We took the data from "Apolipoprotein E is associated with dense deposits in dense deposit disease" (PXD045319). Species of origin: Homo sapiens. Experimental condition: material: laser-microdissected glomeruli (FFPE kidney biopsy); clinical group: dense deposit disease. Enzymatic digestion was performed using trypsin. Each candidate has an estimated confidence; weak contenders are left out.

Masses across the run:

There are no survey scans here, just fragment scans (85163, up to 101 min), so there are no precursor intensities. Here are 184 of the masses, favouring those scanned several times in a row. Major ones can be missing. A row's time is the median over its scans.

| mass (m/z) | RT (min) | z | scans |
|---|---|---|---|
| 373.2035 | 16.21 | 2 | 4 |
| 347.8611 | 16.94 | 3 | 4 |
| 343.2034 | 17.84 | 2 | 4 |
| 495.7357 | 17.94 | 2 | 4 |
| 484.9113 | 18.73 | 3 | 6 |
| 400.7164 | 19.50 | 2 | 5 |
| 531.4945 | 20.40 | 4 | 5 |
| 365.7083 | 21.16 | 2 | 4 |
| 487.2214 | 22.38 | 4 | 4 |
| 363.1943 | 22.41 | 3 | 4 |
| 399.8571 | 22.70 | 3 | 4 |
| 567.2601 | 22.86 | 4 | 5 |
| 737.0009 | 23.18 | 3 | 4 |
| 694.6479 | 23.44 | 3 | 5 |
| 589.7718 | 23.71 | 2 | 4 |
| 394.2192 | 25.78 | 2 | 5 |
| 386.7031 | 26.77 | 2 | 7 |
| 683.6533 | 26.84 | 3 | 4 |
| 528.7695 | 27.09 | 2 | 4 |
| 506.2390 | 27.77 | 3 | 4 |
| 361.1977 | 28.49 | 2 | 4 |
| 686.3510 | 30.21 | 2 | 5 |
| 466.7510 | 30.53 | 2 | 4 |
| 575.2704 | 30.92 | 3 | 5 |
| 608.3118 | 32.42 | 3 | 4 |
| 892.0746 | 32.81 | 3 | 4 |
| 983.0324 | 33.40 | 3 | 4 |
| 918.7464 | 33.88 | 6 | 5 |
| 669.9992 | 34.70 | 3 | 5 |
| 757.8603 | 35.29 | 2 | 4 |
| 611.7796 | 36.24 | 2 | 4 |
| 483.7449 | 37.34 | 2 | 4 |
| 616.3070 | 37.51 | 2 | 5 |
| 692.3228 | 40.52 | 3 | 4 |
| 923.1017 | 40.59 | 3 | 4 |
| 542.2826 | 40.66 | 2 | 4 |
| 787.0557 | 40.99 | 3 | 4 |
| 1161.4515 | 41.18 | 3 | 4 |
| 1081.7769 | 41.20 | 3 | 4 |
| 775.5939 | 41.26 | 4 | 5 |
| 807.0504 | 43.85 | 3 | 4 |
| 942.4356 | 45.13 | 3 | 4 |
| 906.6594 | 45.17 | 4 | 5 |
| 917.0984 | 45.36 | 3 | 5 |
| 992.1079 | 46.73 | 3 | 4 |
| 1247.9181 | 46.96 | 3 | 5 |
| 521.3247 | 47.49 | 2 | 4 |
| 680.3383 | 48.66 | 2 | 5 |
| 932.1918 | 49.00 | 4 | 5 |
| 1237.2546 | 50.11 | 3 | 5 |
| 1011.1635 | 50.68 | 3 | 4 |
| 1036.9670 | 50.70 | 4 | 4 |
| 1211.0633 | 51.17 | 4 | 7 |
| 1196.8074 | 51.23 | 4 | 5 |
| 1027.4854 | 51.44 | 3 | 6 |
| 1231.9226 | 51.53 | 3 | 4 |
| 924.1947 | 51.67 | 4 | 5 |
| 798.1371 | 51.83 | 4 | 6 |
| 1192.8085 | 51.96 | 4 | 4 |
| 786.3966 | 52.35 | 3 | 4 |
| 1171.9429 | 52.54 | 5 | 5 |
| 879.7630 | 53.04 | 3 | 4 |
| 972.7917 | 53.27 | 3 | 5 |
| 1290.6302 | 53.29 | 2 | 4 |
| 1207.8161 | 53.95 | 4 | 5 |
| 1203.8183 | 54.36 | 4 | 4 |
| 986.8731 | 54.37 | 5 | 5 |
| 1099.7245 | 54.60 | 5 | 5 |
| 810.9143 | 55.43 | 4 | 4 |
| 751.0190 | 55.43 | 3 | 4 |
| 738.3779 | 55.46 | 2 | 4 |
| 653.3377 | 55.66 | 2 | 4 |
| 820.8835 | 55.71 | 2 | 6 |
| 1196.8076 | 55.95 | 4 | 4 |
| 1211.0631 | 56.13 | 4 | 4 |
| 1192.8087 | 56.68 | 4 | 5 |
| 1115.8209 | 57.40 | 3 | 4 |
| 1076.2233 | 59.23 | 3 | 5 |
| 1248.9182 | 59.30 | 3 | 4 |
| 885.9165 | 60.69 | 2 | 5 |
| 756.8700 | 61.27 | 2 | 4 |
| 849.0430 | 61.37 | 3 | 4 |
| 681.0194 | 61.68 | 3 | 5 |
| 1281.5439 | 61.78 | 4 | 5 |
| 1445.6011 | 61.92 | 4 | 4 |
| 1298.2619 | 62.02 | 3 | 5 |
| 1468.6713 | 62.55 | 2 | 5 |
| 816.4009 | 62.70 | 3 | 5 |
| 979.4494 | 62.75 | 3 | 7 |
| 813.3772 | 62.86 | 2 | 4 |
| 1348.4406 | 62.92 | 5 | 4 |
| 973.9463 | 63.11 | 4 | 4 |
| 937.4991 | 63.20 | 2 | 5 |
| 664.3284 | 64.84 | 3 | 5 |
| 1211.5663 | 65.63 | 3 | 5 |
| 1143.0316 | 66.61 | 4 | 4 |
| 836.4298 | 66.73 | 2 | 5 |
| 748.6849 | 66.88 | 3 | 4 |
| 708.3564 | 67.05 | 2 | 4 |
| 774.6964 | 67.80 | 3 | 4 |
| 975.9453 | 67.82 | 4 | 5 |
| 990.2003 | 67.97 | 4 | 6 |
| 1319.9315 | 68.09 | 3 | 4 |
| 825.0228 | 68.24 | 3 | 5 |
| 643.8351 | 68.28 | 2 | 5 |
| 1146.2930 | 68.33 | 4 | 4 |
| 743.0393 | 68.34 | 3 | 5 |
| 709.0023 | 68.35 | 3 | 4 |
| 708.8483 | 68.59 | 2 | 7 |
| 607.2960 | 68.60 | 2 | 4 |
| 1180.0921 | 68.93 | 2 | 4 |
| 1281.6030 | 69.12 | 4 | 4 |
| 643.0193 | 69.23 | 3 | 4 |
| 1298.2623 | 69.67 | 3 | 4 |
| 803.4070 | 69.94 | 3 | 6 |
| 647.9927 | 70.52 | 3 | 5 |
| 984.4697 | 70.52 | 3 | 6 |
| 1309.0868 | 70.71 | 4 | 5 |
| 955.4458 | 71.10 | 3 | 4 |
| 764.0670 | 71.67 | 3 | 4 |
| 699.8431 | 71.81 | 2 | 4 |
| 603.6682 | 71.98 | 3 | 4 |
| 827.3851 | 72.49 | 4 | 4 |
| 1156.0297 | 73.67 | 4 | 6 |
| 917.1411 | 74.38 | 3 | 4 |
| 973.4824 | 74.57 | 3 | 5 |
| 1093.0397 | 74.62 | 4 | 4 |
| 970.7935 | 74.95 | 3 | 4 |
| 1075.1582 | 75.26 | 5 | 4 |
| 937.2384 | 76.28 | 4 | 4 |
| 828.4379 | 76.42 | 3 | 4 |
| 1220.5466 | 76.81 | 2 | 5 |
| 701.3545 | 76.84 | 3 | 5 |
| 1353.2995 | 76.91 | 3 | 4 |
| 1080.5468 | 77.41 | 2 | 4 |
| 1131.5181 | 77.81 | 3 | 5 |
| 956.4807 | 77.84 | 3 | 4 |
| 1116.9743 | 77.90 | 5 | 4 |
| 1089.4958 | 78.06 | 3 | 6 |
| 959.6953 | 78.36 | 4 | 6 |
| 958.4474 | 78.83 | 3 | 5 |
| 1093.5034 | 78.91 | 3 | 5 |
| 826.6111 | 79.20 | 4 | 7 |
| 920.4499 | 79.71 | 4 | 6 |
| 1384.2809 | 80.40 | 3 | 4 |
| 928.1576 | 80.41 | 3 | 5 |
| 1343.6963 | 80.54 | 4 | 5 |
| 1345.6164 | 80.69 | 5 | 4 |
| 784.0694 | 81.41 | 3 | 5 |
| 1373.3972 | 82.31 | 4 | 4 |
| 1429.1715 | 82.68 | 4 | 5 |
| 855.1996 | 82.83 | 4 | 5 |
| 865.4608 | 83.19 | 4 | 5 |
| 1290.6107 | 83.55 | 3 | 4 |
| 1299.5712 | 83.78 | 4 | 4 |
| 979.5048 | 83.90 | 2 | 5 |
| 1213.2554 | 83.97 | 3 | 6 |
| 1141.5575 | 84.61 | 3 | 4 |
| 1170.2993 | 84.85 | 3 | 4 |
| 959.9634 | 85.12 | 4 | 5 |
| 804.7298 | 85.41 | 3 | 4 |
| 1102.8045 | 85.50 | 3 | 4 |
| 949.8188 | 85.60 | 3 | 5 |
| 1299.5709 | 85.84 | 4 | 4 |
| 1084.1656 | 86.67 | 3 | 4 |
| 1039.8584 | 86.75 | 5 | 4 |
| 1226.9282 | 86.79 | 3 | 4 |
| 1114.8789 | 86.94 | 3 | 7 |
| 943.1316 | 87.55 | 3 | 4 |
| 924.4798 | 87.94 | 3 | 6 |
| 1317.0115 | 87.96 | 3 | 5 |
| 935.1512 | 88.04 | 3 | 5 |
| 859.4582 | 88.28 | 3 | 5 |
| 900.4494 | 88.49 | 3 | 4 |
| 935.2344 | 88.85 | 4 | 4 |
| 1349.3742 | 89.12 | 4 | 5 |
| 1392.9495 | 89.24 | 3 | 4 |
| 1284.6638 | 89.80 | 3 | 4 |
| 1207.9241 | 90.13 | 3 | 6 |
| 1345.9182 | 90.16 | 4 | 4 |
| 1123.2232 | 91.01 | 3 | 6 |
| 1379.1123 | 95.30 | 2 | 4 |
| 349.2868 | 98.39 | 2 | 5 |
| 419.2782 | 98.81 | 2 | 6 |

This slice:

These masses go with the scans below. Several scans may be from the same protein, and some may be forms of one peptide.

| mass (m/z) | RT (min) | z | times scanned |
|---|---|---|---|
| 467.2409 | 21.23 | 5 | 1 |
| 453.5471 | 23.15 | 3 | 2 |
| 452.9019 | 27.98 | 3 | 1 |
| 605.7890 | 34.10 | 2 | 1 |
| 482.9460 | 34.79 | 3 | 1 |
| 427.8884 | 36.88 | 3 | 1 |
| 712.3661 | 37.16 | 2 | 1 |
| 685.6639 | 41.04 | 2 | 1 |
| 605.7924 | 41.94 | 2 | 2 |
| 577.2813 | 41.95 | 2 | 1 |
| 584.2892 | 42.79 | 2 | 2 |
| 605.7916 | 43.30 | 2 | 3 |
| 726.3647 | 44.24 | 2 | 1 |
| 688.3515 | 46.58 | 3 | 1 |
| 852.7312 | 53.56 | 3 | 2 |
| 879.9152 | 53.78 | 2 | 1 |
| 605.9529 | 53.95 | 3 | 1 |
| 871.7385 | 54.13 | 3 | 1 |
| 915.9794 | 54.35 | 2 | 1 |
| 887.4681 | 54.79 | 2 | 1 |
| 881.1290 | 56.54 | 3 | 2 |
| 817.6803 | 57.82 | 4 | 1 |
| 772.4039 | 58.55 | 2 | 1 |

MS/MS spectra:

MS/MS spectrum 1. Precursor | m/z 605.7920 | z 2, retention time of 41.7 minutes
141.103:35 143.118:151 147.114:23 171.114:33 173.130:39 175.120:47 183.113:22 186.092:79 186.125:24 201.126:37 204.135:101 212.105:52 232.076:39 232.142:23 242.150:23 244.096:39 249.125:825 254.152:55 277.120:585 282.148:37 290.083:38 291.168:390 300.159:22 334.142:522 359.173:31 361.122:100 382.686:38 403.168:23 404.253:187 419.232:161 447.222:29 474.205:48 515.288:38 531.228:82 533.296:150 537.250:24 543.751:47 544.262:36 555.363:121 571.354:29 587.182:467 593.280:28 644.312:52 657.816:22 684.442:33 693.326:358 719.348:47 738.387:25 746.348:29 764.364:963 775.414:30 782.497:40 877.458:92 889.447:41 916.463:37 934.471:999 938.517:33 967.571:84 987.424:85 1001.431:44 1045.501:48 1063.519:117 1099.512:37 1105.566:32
Fragment ions: none made
Best match: not identified

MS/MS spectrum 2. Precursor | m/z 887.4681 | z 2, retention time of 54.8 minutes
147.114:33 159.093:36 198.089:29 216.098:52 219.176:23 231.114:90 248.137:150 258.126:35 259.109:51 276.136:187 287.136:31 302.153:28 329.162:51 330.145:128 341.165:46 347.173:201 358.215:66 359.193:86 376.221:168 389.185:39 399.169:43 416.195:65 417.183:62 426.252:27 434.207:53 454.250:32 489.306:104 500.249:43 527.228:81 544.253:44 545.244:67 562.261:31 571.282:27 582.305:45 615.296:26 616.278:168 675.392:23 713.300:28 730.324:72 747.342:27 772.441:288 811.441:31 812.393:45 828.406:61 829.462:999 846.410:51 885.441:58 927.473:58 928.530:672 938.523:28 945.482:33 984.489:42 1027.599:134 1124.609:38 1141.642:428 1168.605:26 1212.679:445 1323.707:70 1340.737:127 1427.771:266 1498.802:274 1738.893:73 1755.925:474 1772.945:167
Fragment ions: 147.114 is y1; 376.221 is y3; 489.306 is y4; 675.392 is y5; 772.441 is y6; 829.462 is y7; 928.530 is y8; 1027.599 is y9; 1141.642 is y10; 1212.679 is y11; 1340.737 is y12; 1427.771 is y13; 1498.802 is y14; 276.136 is b2; 347.173 is b3; 434.207 is b4; 562.261 is b5; 747.342 is b7; 846.410 is b8; 945.482 is b9; 358.215 is y3-H2O; 359.193 is y3-NH3; 811.441 is y7-H2O; 1124.609 is y10-NH3; 1323.707 is y12-NH3; 258.126 is b2-H2O; 259.109 is b2-NH3; 329.162 is b3-H2O; 330.145 is b3-NH3; 416.195 is b4-H2O; 417.183 is b4-NH3; 544.253 is b5-H2O; 545.244 is b5-NH3; 615.296 is b6-H2O; 616.278 is b6-NH3; 730.324 is b7-NH3; 828.406 is b8-H2O; 927.473 is b9-H2O; 984.489 is b10-H2O; 248.137 is a2; 198.089 is internal-SQ-H2O; 216.098 is internal-SQ; 287.136 is internal-ASQ; 341.165 is internal-GPW; 454.250 is internal-GPWI; 159.093 is W immonium
Best match: QFASQANVVGPWIQTK
Confidence: 99%
Competing matches: -
Protein: Alpha-actinin-4 (ACTN4, O43707)

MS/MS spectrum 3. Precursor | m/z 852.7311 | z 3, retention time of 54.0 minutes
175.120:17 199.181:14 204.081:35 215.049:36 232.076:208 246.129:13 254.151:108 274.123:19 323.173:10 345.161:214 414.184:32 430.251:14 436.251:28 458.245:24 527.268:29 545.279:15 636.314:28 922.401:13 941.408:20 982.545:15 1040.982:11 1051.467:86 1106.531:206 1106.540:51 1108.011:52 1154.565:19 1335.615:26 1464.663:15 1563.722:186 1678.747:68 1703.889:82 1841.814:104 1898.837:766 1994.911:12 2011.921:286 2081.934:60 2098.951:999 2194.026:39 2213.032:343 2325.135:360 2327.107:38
Fragment ions: 175.120 is y1; 636.314 is y5; 1106.531 is y9; 1464.663 is y12; 1563.722 is y13; 1678.747 is y14; 1841.814 is y15; 1898.837 is y16; 2011.921 is y17; 2098.951 is y18; 2325.135 is y20; 232.076 is b2; 345.161 is b3; 458.245 is b4; 545.279 is b5; 941.408 is y16-NH3²⁺; 1994.911 is y17-NH3; 2081.934 is y18-NH3; 1040.982 is y18-H2O²⁺; 2194.026 is y19-H2O; 527.268 is b5-H2O; 204.081 is a2; 430.251 is a4; 246.129 is internal-C[Carbamidomethyl]L-CO; 274.123 is internal-C[Carbamidomethyl]L
Best match: AC[Carbamidomethyl]LISLGYDVENDRQGEAEFNR
Confidence: 99%
Competing matches: -
Protein: Alpha-actinin-4 (ACTN4, O43707)

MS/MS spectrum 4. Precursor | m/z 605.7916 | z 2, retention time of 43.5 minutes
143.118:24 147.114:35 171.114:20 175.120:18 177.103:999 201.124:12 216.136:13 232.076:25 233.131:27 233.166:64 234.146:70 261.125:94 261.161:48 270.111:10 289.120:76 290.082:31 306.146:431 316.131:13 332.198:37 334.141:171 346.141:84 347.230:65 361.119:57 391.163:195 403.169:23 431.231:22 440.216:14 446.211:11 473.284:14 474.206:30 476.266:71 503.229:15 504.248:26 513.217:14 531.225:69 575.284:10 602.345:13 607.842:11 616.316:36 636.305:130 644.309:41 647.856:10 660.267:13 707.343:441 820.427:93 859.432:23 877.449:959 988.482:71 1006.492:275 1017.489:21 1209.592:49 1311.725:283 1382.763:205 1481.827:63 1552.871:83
Fragment ions: 147.114 is y1; 234.146 is y2; 347.230 is y3; 636.305 is y5; 707.343 is y6; 820.427 is y7; 877.449 is y8; 1006.492 is y9; 334.141 is b2; 391.163 is b3; 504.248 is b4; 575.284 is b5; 216.136 is y2-H2O; 859.432 is y8-H2O; 988.482 is y9-H2O; 316.131 is b2-H2O; 177.103 is a1; 306.146 is a2; 143.118 is internal-GI-CO; 171.114 is internal-GI; 201.124 is internal-IS; 232.076 is internal-AC[Carbamidomethyl]; 290.082 is internal-C[Carbamidomethyl]E; 361.119 is internal-AC[Carbamidomethyl]E; 403.169 is internal-C[Carbamidomethyl]EI; 474.206 is internal-IAC[Carbamidomethyl]E
Best match: [Carbamidomethyl]-FEGIAC[Carbamidomethyl]EISK
Confidence: 80%
Competing matches: -
Protein: Complement component C9 (C9, P02748), if the peptide is right

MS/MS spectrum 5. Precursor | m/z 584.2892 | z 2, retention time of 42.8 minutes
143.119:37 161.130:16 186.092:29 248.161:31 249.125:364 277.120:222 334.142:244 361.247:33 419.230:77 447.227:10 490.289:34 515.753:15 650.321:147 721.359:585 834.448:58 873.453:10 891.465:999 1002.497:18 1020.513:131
Fragment ions: none made
Best match: not identified

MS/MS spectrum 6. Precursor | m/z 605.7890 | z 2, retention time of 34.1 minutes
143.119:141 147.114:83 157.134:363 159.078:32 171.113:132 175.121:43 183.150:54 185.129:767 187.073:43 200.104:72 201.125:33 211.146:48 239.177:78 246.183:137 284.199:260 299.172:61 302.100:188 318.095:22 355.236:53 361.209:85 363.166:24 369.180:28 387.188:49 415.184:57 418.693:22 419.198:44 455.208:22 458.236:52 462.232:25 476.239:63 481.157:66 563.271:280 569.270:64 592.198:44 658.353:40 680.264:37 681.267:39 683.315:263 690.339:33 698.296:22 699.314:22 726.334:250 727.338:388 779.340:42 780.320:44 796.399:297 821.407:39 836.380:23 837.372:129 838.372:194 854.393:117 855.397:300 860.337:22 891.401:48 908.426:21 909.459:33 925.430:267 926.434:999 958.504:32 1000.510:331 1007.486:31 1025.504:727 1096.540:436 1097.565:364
Fragment ions: 175.121 is y1; 569.270 is y5; 683.315 is y6; 796.399 is y7; 187.073 is b2; 302.100 is b3; 415.184 is b4; 1007.486 is y9-NH3; 855.397 is b9-H2O; 159.078 is a2; 387.188 is a4
Best match: ADDIINSSGYR
Confidence: 90%
Competing matches: -
Protein: Acyl-coenzyme A synthetase ACSM2B, mitochondrial (ACSM2B, Q68CK6)

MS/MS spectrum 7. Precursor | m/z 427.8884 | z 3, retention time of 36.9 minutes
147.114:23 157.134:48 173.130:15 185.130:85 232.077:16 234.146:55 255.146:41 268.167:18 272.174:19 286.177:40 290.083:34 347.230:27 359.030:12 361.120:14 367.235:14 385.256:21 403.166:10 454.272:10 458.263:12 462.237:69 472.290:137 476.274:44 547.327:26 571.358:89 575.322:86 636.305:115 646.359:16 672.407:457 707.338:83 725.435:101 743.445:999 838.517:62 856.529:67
Fragment ions: 147.114 is y1; 234.146 is y2; 347.230 is y3; 476.274 is y4; 636.305 is y5; 707.338 is y6; 462.237 is b4; 575.322 is b5; 646.359 is b6; 458.263 is y4-H2O; 547.327 is a5
Best match: KFEGIAC[Carbamidomethyl]EISK
Confidence: 99%
Competing matches: -
Protein: Complement component C9 (C9, P02748)

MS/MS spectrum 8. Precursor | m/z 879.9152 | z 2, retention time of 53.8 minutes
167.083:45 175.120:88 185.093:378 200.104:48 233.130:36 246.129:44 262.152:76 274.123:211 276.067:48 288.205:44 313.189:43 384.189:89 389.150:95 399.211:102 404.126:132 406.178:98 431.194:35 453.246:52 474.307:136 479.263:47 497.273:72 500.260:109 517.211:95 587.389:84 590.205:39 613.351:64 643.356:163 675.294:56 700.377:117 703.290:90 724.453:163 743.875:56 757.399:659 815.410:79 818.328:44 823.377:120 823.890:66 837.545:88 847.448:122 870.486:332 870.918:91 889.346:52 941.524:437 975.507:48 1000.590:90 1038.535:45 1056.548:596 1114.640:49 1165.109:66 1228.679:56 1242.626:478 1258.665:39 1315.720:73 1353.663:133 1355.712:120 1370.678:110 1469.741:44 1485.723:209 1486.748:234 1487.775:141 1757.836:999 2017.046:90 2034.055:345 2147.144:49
Fragment ions: 175.120 is y1; 262.152 is y2; 399.211 is y3; 500.260 is y4; 613.351 is y5; 700.377 is y6; 757.399 is y7; 870.486 is y8; 941.524 is y9; 1056.548 is y10; 1242.626 is y11; 1370.678 is y12; 1485.723 is y13; 823.377 is y14²⁺; 274.123 is b2; 389.150 is b3; 517.211 is b4; 703.290 is b5; 889.346 is b7; 1038.535 is y10-H2O; 1353.663 is y12-NH3; 246.129 is a2; 675.294 is a5; 870.918 is p-H2O²⁺; 276.067 is internal-C[Carbamidomethyl]D; 404.126 is internal-C[Carbamidomethyl]DQ; 590.205 is internal-C[Carbamidomethyl]DQW
Best match: IC[Carbamidomethyl]DQWDALGSLTHSR
Confidence: 99%
Competing matches: -
Protein: Alpha-actinin-4 (ACTN4, O43707)

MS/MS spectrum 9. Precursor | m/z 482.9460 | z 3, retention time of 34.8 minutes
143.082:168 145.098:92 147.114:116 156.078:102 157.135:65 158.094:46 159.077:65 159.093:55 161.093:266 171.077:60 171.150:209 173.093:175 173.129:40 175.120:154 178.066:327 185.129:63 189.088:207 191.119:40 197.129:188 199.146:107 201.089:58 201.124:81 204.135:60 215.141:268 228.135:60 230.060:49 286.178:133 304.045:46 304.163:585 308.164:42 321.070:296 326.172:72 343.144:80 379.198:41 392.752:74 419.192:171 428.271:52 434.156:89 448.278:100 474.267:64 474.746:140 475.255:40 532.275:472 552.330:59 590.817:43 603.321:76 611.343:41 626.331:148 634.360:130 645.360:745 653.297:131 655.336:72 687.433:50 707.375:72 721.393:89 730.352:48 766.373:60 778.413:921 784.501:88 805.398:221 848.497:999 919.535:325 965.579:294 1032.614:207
Fragment ions: 147.114 is y1; 848.497 is y7; 919.535 is y8; 1032.614 is y9; 552.330 is y10²⁺; 326.172 is b3-H2O; 215.141 is a2
Best match: EITALAPSIM[Dioxidation]KIK
Confidence: 40%
Competing matches: -
Protein: Putative beta-actin-like protein 3 (POTEKP, Q9BYX7), if the peptide is right

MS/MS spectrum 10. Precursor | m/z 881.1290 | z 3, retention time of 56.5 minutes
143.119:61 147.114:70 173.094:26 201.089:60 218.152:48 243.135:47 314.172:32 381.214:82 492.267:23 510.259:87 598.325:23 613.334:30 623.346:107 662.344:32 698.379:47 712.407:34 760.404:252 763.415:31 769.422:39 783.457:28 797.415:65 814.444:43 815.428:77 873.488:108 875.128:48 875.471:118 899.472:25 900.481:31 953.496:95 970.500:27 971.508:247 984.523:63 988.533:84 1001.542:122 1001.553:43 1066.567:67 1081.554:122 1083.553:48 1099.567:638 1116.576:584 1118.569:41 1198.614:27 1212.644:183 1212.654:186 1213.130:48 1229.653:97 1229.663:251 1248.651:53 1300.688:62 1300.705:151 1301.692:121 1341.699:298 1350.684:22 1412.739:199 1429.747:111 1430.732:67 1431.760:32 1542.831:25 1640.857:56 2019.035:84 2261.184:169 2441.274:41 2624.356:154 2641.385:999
Fragment ions: 147.114 is y1; 218.152 is y2; 381.214 is y3; 510.259 is y4; 623.346 is y5; 760.404 is y6; 873.488 is y7; 1001.542 is y8; 1116.576 is y9; 1229.653 is y10; 1300.688 is y11; 1429.747 is y12; 1542.831 is y13; 2441.274 is y20; 814.444 is y20³⁺; 201.089 is b2; 314.172 is b3; 971.508 is b8; 1099.567 is b9; 1212.644 is b10; 1341.699 is b11; 1412.739 is b12; 763.415 is b13²⁺; 1640.857 is b14; 2019.035 is b17; 1066.567 is b18²⁺; 2261.184 is b19; 984.523 is y8-NH3; 492.267 is y8-H2O²⁺; 953.496 is b8-H2O; 1081.554 is b9-H2O; 598.325 is b10-NH3²⁺; 662.344 is b11-H2O²⁺; 173.094 is a2; 875.128 is p-H2O³⁺; 875.471 is p-NH3³⁺; 2641.385 is p; 243.135 is internal-LE; 143.119 is K(ac) immonium
Best match: EALEKTEK[Acetyl]QLEAIDQLHLEYAK
Confidence: 90%
Competing matches: -
Protein: Alpha-actinin-4 (ACTN4, O43707)

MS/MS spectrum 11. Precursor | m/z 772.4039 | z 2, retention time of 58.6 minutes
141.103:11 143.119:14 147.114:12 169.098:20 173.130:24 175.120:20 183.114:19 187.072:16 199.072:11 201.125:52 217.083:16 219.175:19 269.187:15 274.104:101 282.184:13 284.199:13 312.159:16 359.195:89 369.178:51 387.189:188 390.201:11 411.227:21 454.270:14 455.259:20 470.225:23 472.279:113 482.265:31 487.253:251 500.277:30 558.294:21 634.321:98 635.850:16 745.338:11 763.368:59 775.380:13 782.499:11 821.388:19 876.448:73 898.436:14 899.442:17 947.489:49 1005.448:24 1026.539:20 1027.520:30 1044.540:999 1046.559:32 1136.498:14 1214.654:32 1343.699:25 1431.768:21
Fragment ions: 147.114 is y1; 390.201 is y3; 487.253 is y4; 634.321 is y5; 763.368 is y6; 876.448 is y7; 947.489 is y8; 1044.540 is y9; 1214.654 is y11; 1343.699 is y12; 201.125 is b2; 387.189 is b4; 500.277 is b5; 470.225 is y4-NH3; 1026.539 is y9-H2O; 1027.520 is y9-NH3; 183.114 is b2-H2O; 312.159 is b3-H2O; 369.178 is b4-H2O; 482.265 is b5-H2O; 173.130 is a2; 359.195 is a4; 472.279 is a5; 141.103 is internal-PA-CO; 169.098 is internal-PA; 187.072 is internal-EG; 199.072 is internal-SE-H2O; 217.083 is internal-SE; 274.104 is internal-SEG; 282.184 is internal-LPA; 411.227 is internal-PALE; 558.294 is internal-PALEF
Best match: ISEGLPALEFPNEK
Confidence: 99%
Competing matches: -
Protein: Complement component C9 (C9, P02748)

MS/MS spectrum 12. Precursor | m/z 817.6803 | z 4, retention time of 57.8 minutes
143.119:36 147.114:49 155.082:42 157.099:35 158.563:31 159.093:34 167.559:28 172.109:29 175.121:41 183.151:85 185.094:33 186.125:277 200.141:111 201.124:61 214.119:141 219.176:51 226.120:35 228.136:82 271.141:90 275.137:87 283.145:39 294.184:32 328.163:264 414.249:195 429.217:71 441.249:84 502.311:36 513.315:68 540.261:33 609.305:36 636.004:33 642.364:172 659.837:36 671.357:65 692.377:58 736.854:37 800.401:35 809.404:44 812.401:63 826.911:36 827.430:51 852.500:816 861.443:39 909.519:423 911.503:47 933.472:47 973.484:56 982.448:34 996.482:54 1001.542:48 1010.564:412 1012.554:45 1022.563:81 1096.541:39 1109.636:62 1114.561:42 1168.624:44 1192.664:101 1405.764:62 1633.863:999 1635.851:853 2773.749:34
Fragment ions: 175.121 is y1; 414.249 is y4; 513.315 is y5; 642.364 is y6; 852.500 is y8; 909.519 is y9; 1010.564 is y10; 1109.636 is y11; 214.119 is b2; 328.163 is b3; 441.249 is b4; 609.305 is b7-NH3; 186.125 is a2; 155.082 is internal-GP; 200.141 is internal-NI-CO; 201.124 is internal-VT; 226.120 is internal-PQ; 228.136 is internal-NI
Best match: [Carbamidomethyl]-GVNIGGAGSYIYEKPLAEGPQVTGPIEVPAAR
Confidence: 35%
Competing matches: -
Protein: Cysteine-rich protein 2 (CRIP2, P52943), if the peptide is right

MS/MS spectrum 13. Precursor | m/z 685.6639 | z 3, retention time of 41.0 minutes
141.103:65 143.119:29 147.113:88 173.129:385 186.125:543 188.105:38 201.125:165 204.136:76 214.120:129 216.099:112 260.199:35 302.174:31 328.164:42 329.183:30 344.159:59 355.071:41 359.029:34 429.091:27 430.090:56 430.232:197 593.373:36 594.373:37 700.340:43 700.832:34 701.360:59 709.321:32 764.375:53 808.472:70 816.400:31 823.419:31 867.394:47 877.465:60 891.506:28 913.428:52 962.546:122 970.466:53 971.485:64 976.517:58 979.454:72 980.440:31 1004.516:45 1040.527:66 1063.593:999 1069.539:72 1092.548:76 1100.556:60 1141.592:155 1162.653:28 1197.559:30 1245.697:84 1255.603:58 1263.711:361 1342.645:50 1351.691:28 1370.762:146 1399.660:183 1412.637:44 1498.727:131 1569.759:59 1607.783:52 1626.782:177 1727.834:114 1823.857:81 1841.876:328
Fragment ions: 147.113 is y1; 204.136 is y2; 430.232 is y4; 701.360 is y6; 979.454 is y8; 1092.548 is y9; 1255.603 is y10; 1342.645 is y11; 1399.660 is y12; 700.340 is y12²⁺; 1498.727 is y13; 1569.759 is y14; 1626.782 is y15; 1727.834 is y16; 1841.876 is y17; 214.120 is b2; 328.164 is b3; 1823.857 is y17-H2O; 186.125 is a2; 329.183 is internal-TGAV; 344.159 is internal-NTGA
Best match: [Carbamidomethyl]-GVNTGAVGSYIYDRDPEGK
Confidence: 70%
Competing matches: -
Protein: Cysteine-rich protein 2 (CRIP2, P52943), if the peptide is right

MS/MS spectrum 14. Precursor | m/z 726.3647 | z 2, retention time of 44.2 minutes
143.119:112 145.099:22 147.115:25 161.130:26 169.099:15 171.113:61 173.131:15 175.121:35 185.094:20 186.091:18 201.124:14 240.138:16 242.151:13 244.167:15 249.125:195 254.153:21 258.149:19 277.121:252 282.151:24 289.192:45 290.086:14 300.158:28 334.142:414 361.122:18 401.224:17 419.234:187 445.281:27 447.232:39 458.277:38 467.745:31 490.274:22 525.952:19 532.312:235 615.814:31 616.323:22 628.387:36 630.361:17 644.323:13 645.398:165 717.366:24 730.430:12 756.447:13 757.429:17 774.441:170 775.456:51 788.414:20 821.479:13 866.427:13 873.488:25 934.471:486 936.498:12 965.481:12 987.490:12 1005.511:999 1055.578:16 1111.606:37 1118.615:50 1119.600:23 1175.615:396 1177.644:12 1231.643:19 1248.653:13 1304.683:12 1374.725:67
Fragment ions: 147.115 is y1; 445.281 is y3; 532.312 is y4; 645.398 is y5; 774.441 is y6; 934.471 is y7; 467.745 is y7²⁺; 1005.511 is y8; 1175.615 is y10; 277.121 is b2; 334.142 is b3; 447.232 is b4; 258.149 is y2-NH3; 987.490 is y8-H2O; 644.323 is y11-NH3²⁺; 249.125 is a2; 419.234 is a4; 717.366 is p-H2O²⁺; 171.113 is internal-GI; 173.131 is internal-IS-CO; 201.124 is internal-IS; 242.151 is internal-GIA; 300.158 is internal-EGI; 361.122 is internal-AC[Carbamidomethyl]E; 143.119 is K(ac) immonium
Best match: FEGIAC[Carbamidomethyl]EISK[Acetyl]QK
Confidence: 70%
Competing matches: FEGIAC[Carbamidomethyl]EISKQK[Acetyl], probability 20%
The doubt is over which residue is modified.
Protein: Complement component C9 (C9, P02748)

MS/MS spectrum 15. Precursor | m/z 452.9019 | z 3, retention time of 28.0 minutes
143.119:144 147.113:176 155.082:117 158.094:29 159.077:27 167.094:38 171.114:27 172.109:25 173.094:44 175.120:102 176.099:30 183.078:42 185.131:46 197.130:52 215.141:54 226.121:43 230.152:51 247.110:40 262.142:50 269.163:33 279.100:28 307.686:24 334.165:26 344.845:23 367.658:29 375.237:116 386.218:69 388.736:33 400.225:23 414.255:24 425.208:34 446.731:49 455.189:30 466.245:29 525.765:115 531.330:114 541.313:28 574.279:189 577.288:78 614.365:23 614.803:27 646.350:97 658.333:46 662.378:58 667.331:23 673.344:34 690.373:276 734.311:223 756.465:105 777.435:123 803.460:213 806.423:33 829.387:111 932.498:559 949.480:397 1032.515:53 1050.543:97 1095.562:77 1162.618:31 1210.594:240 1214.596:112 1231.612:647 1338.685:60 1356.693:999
Fragment ions: 147.113 is y1; 262.142 is y2; 425.208 is y3; 667.331 is y5; 334.165 is y5²⁺; 1162.618 is y9; 176.099 is b2²⁺; 577.288 is b4; 690.373 is b5; 803.460 is b6; 932.498 is b7; 1095.562 is b8; 1210.594 is b9; 673.344 is b5-NH3; 167.094 is a1; 662.378 is a5; 1356.693 is p
Best match: H[Carbamidomethyl]RPELIEYDK
Confidence: 75%
Competing matches: [Carbamidomethyl]-HRPELIEYDK, probability 10%
The doubt is over which residue is modified.
Protein: Alpha-actinin-4 (ACTN4, O43707)

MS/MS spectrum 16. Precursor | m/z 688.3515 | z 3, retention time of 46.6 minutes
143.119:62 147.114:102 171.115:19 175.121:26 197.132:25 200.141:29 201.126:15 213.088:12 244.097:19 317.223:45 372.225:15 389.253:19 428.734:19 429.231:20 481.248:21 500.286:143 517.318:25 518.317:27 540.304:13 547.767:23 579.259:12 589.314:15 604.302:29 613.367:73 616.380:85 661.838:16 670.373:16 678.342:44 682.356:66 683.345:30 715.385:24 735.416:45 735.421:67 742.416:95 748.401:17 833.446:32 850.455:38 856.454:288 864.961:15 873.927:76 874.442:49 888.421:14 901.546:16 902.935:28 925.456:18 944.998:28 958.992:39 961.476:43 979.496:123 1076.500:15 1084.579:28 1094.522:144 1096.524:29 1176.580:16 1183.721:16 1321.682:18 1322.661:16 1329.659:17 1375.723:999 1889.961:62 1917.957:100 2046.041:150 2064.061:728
Fragment ions: 147.114 is y1; 317.223 is y3; 735.416 is y6; 850.455 is y7; 979.496 is y8; 1094.522 is y9; 547.767 is y9²⁺; 604.302 is y10²⁺; 925.456 is y16²⁺; 372.225 is b4; 500.286 is b5; 613.367 is b6; 742.416 is b7; 856.454 is b8; 428.734 is b8²⁺; 1084.579 is b10; 873.927 is b15²⁺; 958.992 is b17²⁺; 961.476 is y8-H2O; 481.248 is y8-H2O²⁺; 1076.500 is y9-H2O; 888.421 is y15-NH3²⁺; 197.132 is b2-NH3; 682.356 is p-H2O³⁺; 429.231 is b8²⁺ iso1
Best match: K[Methyl]AGTQIENIDEDFRDGLK
Confidence: 90%
Competing matches: -
Protein: Alpha-actinin-4 (ACTN4, O43707)

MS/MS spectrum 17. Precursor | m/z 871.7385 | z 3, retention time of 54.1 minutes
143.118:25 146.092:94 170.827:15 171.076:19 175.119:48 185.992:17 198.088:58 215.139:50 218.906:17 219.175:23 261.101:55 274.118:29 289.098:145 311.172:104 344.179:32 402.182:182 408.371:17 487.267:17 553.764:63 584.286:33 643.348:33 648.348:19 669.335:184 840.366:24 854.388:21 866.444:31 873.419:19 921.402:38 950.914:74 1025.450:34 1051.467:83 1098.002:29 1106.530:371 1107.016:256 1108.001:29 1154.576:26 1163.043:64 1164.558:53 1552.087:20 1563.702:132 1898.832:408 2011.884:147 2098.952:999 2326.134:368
Fragment ions: 175.119 is y1; 1106.530 is y9; 553.764 is y9²⁺; 1563.702 is y13; 921.402 is y15²⁺; 1898.832 is y16; 2011.884 is y17; 2098.952 is y18; 289.098 is b2; 402.182 is b3; 1163.043 is b20²⁺; 1098.002 is y19-NH3²⁺; 584.286 is b5-H2O; 261.101 is a2
Best match: [Carbamidomethyl]-AC[Carbamidomethyl]LISLGYDVENDRQGEAEFNR
Confidence: 35%
Competing matches: -
Protein: Alpha-actinin-4 (ACTN4, O43707), if the peptide is right

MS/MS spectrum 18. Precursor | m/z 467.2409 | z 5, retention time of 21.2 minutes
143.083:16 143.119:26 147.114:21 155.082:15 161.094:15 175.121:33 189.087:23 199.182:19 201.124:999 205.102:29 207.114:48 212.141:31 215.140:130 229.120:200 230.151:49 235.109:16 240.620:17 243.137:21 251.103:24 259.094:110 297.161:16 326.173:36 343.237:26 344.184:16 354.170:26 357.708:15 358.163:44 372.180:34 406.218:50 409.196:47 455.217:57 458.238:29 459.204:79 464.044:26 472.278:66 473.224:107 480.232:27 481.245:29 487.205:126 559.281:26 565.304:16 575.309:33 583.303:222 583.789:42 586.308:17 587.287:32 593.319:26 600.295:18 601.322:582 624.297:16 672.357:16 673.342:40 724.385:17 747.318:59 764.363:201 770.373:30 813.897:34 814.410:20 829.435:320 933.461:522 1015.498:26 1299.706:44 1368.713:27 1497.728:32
Fragment ions: 175.121 is y1; 1368.713 is y11; 1497.728 is y12; 813.897 is y13²⁺; 409.196 is b3; 205.102 is b3²⁺; 480.232 is b4; 240.620 is b4²⁺; 593.319 is b5; 297.161 is b5²⁺; 575.309 is b5-H2O
Best match: RDHALLEEQSK[Methyl]QQSNEHLR
Confidence: 25%
Competing matches: RDHALLEEQSKQQSNE[Methyl]HLR, probability 5%
The doubt is over which residue is modified.
Protein: Alpha-actinin-4 (ACTN4, O43707), if the peptide is right

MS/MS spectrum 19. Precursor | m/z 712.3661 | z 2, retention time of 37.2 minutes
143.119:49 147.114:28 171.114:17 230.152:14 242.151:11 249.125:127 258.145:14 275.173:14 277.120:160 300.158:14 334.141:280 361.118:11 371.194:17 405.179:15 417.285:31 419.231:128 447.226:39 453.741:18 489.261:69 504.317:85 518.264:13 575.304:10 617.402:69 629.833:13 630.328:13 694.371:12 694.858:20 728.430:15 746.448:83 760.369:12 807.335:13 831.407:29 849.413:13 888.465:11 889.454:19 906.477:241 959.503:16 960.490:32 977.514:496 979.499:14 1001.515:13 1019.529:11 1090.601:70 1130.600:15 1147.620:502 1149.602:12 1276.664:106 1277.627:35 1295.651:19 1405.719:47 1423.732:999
Fragment ions: 147.114 is y1; 275.173 is y2; 417.285 is y3; 504.317 is y4; 617.402 is y5; 746.448 is y6; 906.477 is y7; 453.741 is y7²⁺; 977.514 is y8; 489.261 is y8²⁺; 1090.601 is y9; 1147.620 is y10; 1276.664 is y11; 277.120 is b2; 334.141 is b3; 447.226 is b4; 518.264 is b5; 807.335 is b7; 1277.627 is b11; 258.145 is y2-NH3; 728.430 is y6-H2O; 888.465 is y7-H2O; 889.454 is y7-NH3; 959.503 is y8-H2O; 960.490 is y8-NH3; 1130.600 is y10-NH3; 629.833 is y11-H2O²⁺; 630.328 is y11-NH3²⁺; 249.125 is a2; 419.231 is a4; 1423.732 is p; 143.119 is internal-GI-CO; 171.114 is internal-GI; 230.152 is internal-SK[Methyl]; 242.151 is internal-GIA; 300.158 is internal-EGI; 361.118 is internal-AC[Carbamidomethyl]E; 371.194 is internal-EGIA
Best match: FEGIAC[Carbamidomethyl]EISK[Methyl]QK
Confidence: 90%
Competing matches: -
Protein: Complement component C9 (C9, P02748)

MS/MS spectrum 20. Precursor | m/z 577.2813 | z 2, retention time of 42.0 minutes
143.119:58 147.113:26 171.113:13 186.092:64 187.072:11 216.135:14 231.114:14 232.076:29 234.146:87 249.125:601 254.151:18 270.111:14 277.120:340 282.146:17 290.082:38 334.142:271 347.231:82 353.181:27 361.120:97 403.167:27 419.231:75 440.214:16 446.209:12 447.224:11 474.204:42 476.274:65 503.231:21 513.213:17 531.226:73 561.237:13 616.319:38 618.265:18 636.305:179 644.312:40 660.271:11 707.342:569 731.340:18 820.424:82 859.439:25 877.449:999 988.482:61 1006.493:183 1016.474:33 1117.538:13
Against scan 7, this peptide measures about 128.10 Da lighter. The peaks in common include scan 7's y1, y2, y3, y4, y5 and y6. Moved by the same mass: that scan's b4 to 334.142 (b3 here), b5 to 447.224 (b4 here).
Fragment ions: 147.113 is y1; 234.146 is y2; 347.231 is y3; 476.274 is y4; 636.305 is y5; 707.342 is y6; 820.424 is y7; 877.449 is y8; 1006.493 is y9; 277.120 is b2; 334.142 is b3; 447.224 is b4; 216.135 is y2-H2O; 859.439 is y8-H2O; 988.482 is y9-H2O; 249.125 is a2; 419.231 is a4; 143.119 is internal-GI-CO; 171.113 is internal-GI; 187.072 is internal-EG; 232.076 is internal-AC[Carbamidomethyl]; 290.082 is internal-C[Carbamidomethyl]E; 361.120 is internal-AC[Carbamidomethyl]E; 403.167 is internal-C[Carbamidomethyl]EI; 474.204 is internal-IAC[Carbamidomethyl]E
Best match: FEGIAC[Carbamidomethyl]EISK
Confidence: 99%
Competing matches: -
Protein: Complement component C9 (C9, P02748)

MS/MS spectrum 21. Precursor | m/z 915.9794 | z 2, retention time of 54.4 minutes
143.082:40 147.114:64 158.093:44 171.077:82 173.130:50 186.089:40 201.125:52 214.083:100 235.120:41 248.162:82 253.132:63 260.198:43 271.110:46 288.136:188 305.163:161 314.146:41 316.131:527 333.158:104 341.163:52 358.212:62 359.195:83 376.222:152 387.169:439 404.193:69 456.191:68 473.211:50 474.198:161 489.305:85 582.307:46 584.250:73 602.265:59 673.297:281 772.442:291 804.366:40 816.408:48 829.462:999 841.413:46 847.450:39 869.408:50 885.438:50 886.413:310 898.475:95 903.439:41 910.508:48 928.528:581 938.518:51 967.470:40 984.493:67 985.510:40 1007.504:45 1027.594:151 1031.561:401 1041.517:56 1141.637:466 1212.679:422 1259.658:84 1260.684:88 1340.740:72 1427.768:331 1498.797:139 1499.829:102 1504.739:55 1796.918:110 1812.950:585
Fragment ions: none made
Best match: none found

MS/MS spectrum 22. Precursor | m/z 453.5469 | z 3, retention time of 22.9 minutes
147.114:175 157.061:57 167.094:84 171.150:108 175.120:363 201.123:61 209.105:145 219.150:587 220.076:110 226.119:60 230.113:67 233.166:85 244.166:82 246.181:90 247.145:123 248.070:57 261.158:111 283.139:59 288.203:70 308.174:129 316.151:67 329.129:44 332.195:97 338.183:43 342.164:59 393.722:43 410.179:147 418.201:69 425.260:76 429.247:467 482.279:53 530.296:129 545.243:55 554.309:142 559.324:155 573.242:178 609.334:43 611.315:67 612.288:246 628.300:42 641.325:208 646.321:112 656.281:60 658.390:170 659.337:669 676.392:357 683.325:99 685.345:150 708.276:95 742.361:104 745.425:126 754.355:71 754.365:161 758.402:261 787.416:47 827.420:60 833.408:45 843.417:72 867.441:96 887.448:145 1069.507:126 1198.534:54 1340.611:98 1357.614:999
Fragment ions: 175.120 is y1; 288.203 is y2; 425.260 is y3; 554.309 is y4; 685.345 is y5; 410.179 is b3; 573.242 is b4; 656.281 is b5-H2O; 167.094 is a1; 545.243 is a4
Best match: H[Carbamidomethyl]TNYTMEHIR
Confidence: 25%
Competing matches: [Carbamidomethyl]-HTNYTMEHIR, probability 15%
The doubt is over which residue is modified.
Protein: Alpha-actinin-4 (ACTN4, O43707) (or a close relative), if the peptide is right

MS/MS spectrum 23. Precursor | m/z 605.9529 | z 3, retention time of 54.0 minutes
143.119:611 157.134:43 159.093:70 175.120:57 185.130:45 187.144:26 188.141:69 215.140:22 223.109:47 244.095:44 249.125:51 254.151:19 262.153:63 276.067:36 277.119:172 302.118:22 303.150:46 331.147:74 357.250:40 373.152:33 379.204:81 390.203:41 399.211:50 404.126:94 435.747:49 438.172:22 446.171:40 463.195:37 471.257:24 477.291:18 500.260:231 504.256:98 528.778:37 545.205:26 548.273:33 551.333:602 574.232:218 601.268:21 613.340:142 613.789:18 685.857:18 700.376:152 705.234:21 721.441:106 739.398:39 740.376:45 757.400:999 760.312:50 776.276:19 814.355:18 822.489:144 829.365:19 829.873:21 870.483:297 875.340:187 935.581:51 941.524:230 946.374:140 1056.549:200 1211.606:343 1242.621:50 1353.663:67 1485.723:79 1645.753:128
Relative to scan 8, the neutral mass is about 57.02 Da heavier. Shared peaks include scan 8's y5, y6, y7, y8, y9, y10, y11 and y13. Moved by the same mass: that scan's b2 to 331.147, b3 to 446.171, b4 to 574.232, b5 to 760.312, b7 to 946.374.
Fragment ions: 175.120 is y1; 262.153 is y2; 399.211 is y3; 500.260 is y4; 613.340 is y5; 700.376 is y6; 757.400 is y7; 379.204 is y7²⁺; 870.483 is y8; 435.747 is y8²⁺; 941.524 is y9; 471.257 is y9²⁺; 1056.549 is y10; 528.778 is y10²⁺; 1242.621 is y11; 685.857 is y12²⁺; 1485.723 is y13; 1645.753 is y14; 331.147 is b2; 446.171 is b3; 574.232 is b4; 760.312 is b5; 875.340 is b6; 946.374 is b7; 739.398 is y7-H2O; 740.376 is y7-NH3; 1353.663 is y12-NH3; 143.119 is a1; 303.150 is a2; 157.134 is internal-AL-CO; 185.130 is internal-AL; 187.144 is internal-LT-CO; 215.140 is internal-LT; 244.095 is internal-DQ; 276.067 is internal-C[Carbamidomethyl]D; 302.118 is internal-WD; 373.152 is internal-WDA; 404.126 is internal-C[Carbamidomethyl]DQ; 545.205 is internal-DQWD; 159.093 is W immonium
Best match: [Carbamidomethyl]-IC[Carbamidomethyl]DQWDALGSLTHSR
Confidence: 90%
Competing matches: -
Protein: Alpha-actinin-4 (ACTN4, O43707)

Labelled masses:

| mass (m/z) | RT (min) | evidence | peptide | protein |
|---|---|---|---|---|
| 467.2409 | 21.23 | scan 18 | RDHALLEEQSK[Methyl]QQSNEHLR (only a guess) | ACTN4, if the peptide is right |
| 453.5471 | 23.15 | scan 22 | H[Carbamidomethyl]TNYTMEHIR (only a guess) | ACTN4 (or a close relative), if the peptide is right |
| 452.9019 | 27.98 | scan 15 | H[Carbamidomethyl]RPELIEYDK (site uncertain) | ACTN4 |
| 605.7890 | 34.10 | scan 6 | ADDIINSSGYR | ACSM2B |
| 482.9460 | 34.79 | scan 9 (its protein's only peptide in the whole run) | EITALAPSIM[Dioxidation]KIK (only a guess) | POTEKP, if the peptide is right (rests on one peptide) |
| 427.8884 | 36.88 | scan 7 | KFEGIAC[Carbamidomethyl]EISK | C9 |
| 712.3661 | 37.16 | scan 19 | FEGIAC[Carbamidomethyl]EISK[Methyl]QK | C9 |
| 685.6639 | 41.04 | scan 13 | [Carbamidomethyl]-GVNTGAVGSYIYDRDPEGK (uncertain) | CRIP2, if the peptide is right |
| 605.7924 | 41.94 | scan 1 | unknown | - |
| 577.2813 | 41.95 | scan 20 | FEGIAC[Carbamidomethyl]EISK | C9 |
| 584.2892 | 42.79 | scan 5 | unknown | - |
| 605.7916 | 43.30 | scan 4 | [Carbamidomethyl]-FEGIAC[Carbamidomethyl]EISK (uncertain) | C9, if the peptide is right |
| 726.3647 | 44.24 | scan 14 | FEGIAC[Carbamidomethyl]EISK[Acetyl]QK (site uncertain) | C9 |
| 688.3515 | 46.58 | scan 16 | K[Methyl]AGTQIENIDEDFRDGLK | ACTN4 |
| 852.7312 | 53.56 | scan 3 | AC[Carbamidomethyl]LISLGYDVENDRQGEAEFNR | ACTN4 |
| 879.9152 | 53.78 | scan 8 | IC[Carbamidomethyl]DQWDALGSLTHSR | ACTN4 |
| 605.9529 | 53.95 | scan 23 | [Carbamidomethyl]-IC[Carbamidomethyl]DQWDALGSLTHSR | ACTN4 |
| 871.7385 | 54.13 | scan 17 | [Carbamidomethyl]-AC[Carbamidomethyl]LISLGYDVENDRQGEAEFNR (only a guess) | ACTN4, if the peptide is right |
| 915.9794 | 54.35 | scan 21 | unknown | - |
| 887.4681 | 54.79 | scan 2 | QFASQANVVGPWIQTK | ACTN4 |
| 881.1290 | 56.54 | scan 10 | EALEKTEK[Acetyl]QLEAIDQLHLEYAK | ACTN4 |
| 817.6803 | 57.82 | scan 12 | [Carbamidomethyl]-GVNIGGAGSYIYEKPLAEGPQVTGPIEVPAAR (only a guess) | CRIP2, if the peptide is right |
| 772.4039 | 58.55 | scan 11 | ISEGLPALEFPNEK | C9 |

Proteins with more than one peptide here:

- Scans 2, 3, 8, 10, 15, 16 and 23: 6 peptides of Alpha-actinin-4 (ACTN4, O43707). These scans cover residues 66-83, 205-214, 498-512, 514-535, 653-668 and 792-813 of its 911 residues. Scans 17, 18 and 22 may belong here too.
- Scans 7, 11, 14, 19 and 20: 4 peptides of Complement component C9 (C9, P02748). These scans cover residues 533-559 of its 559 residues. Scan 4 may belong here too.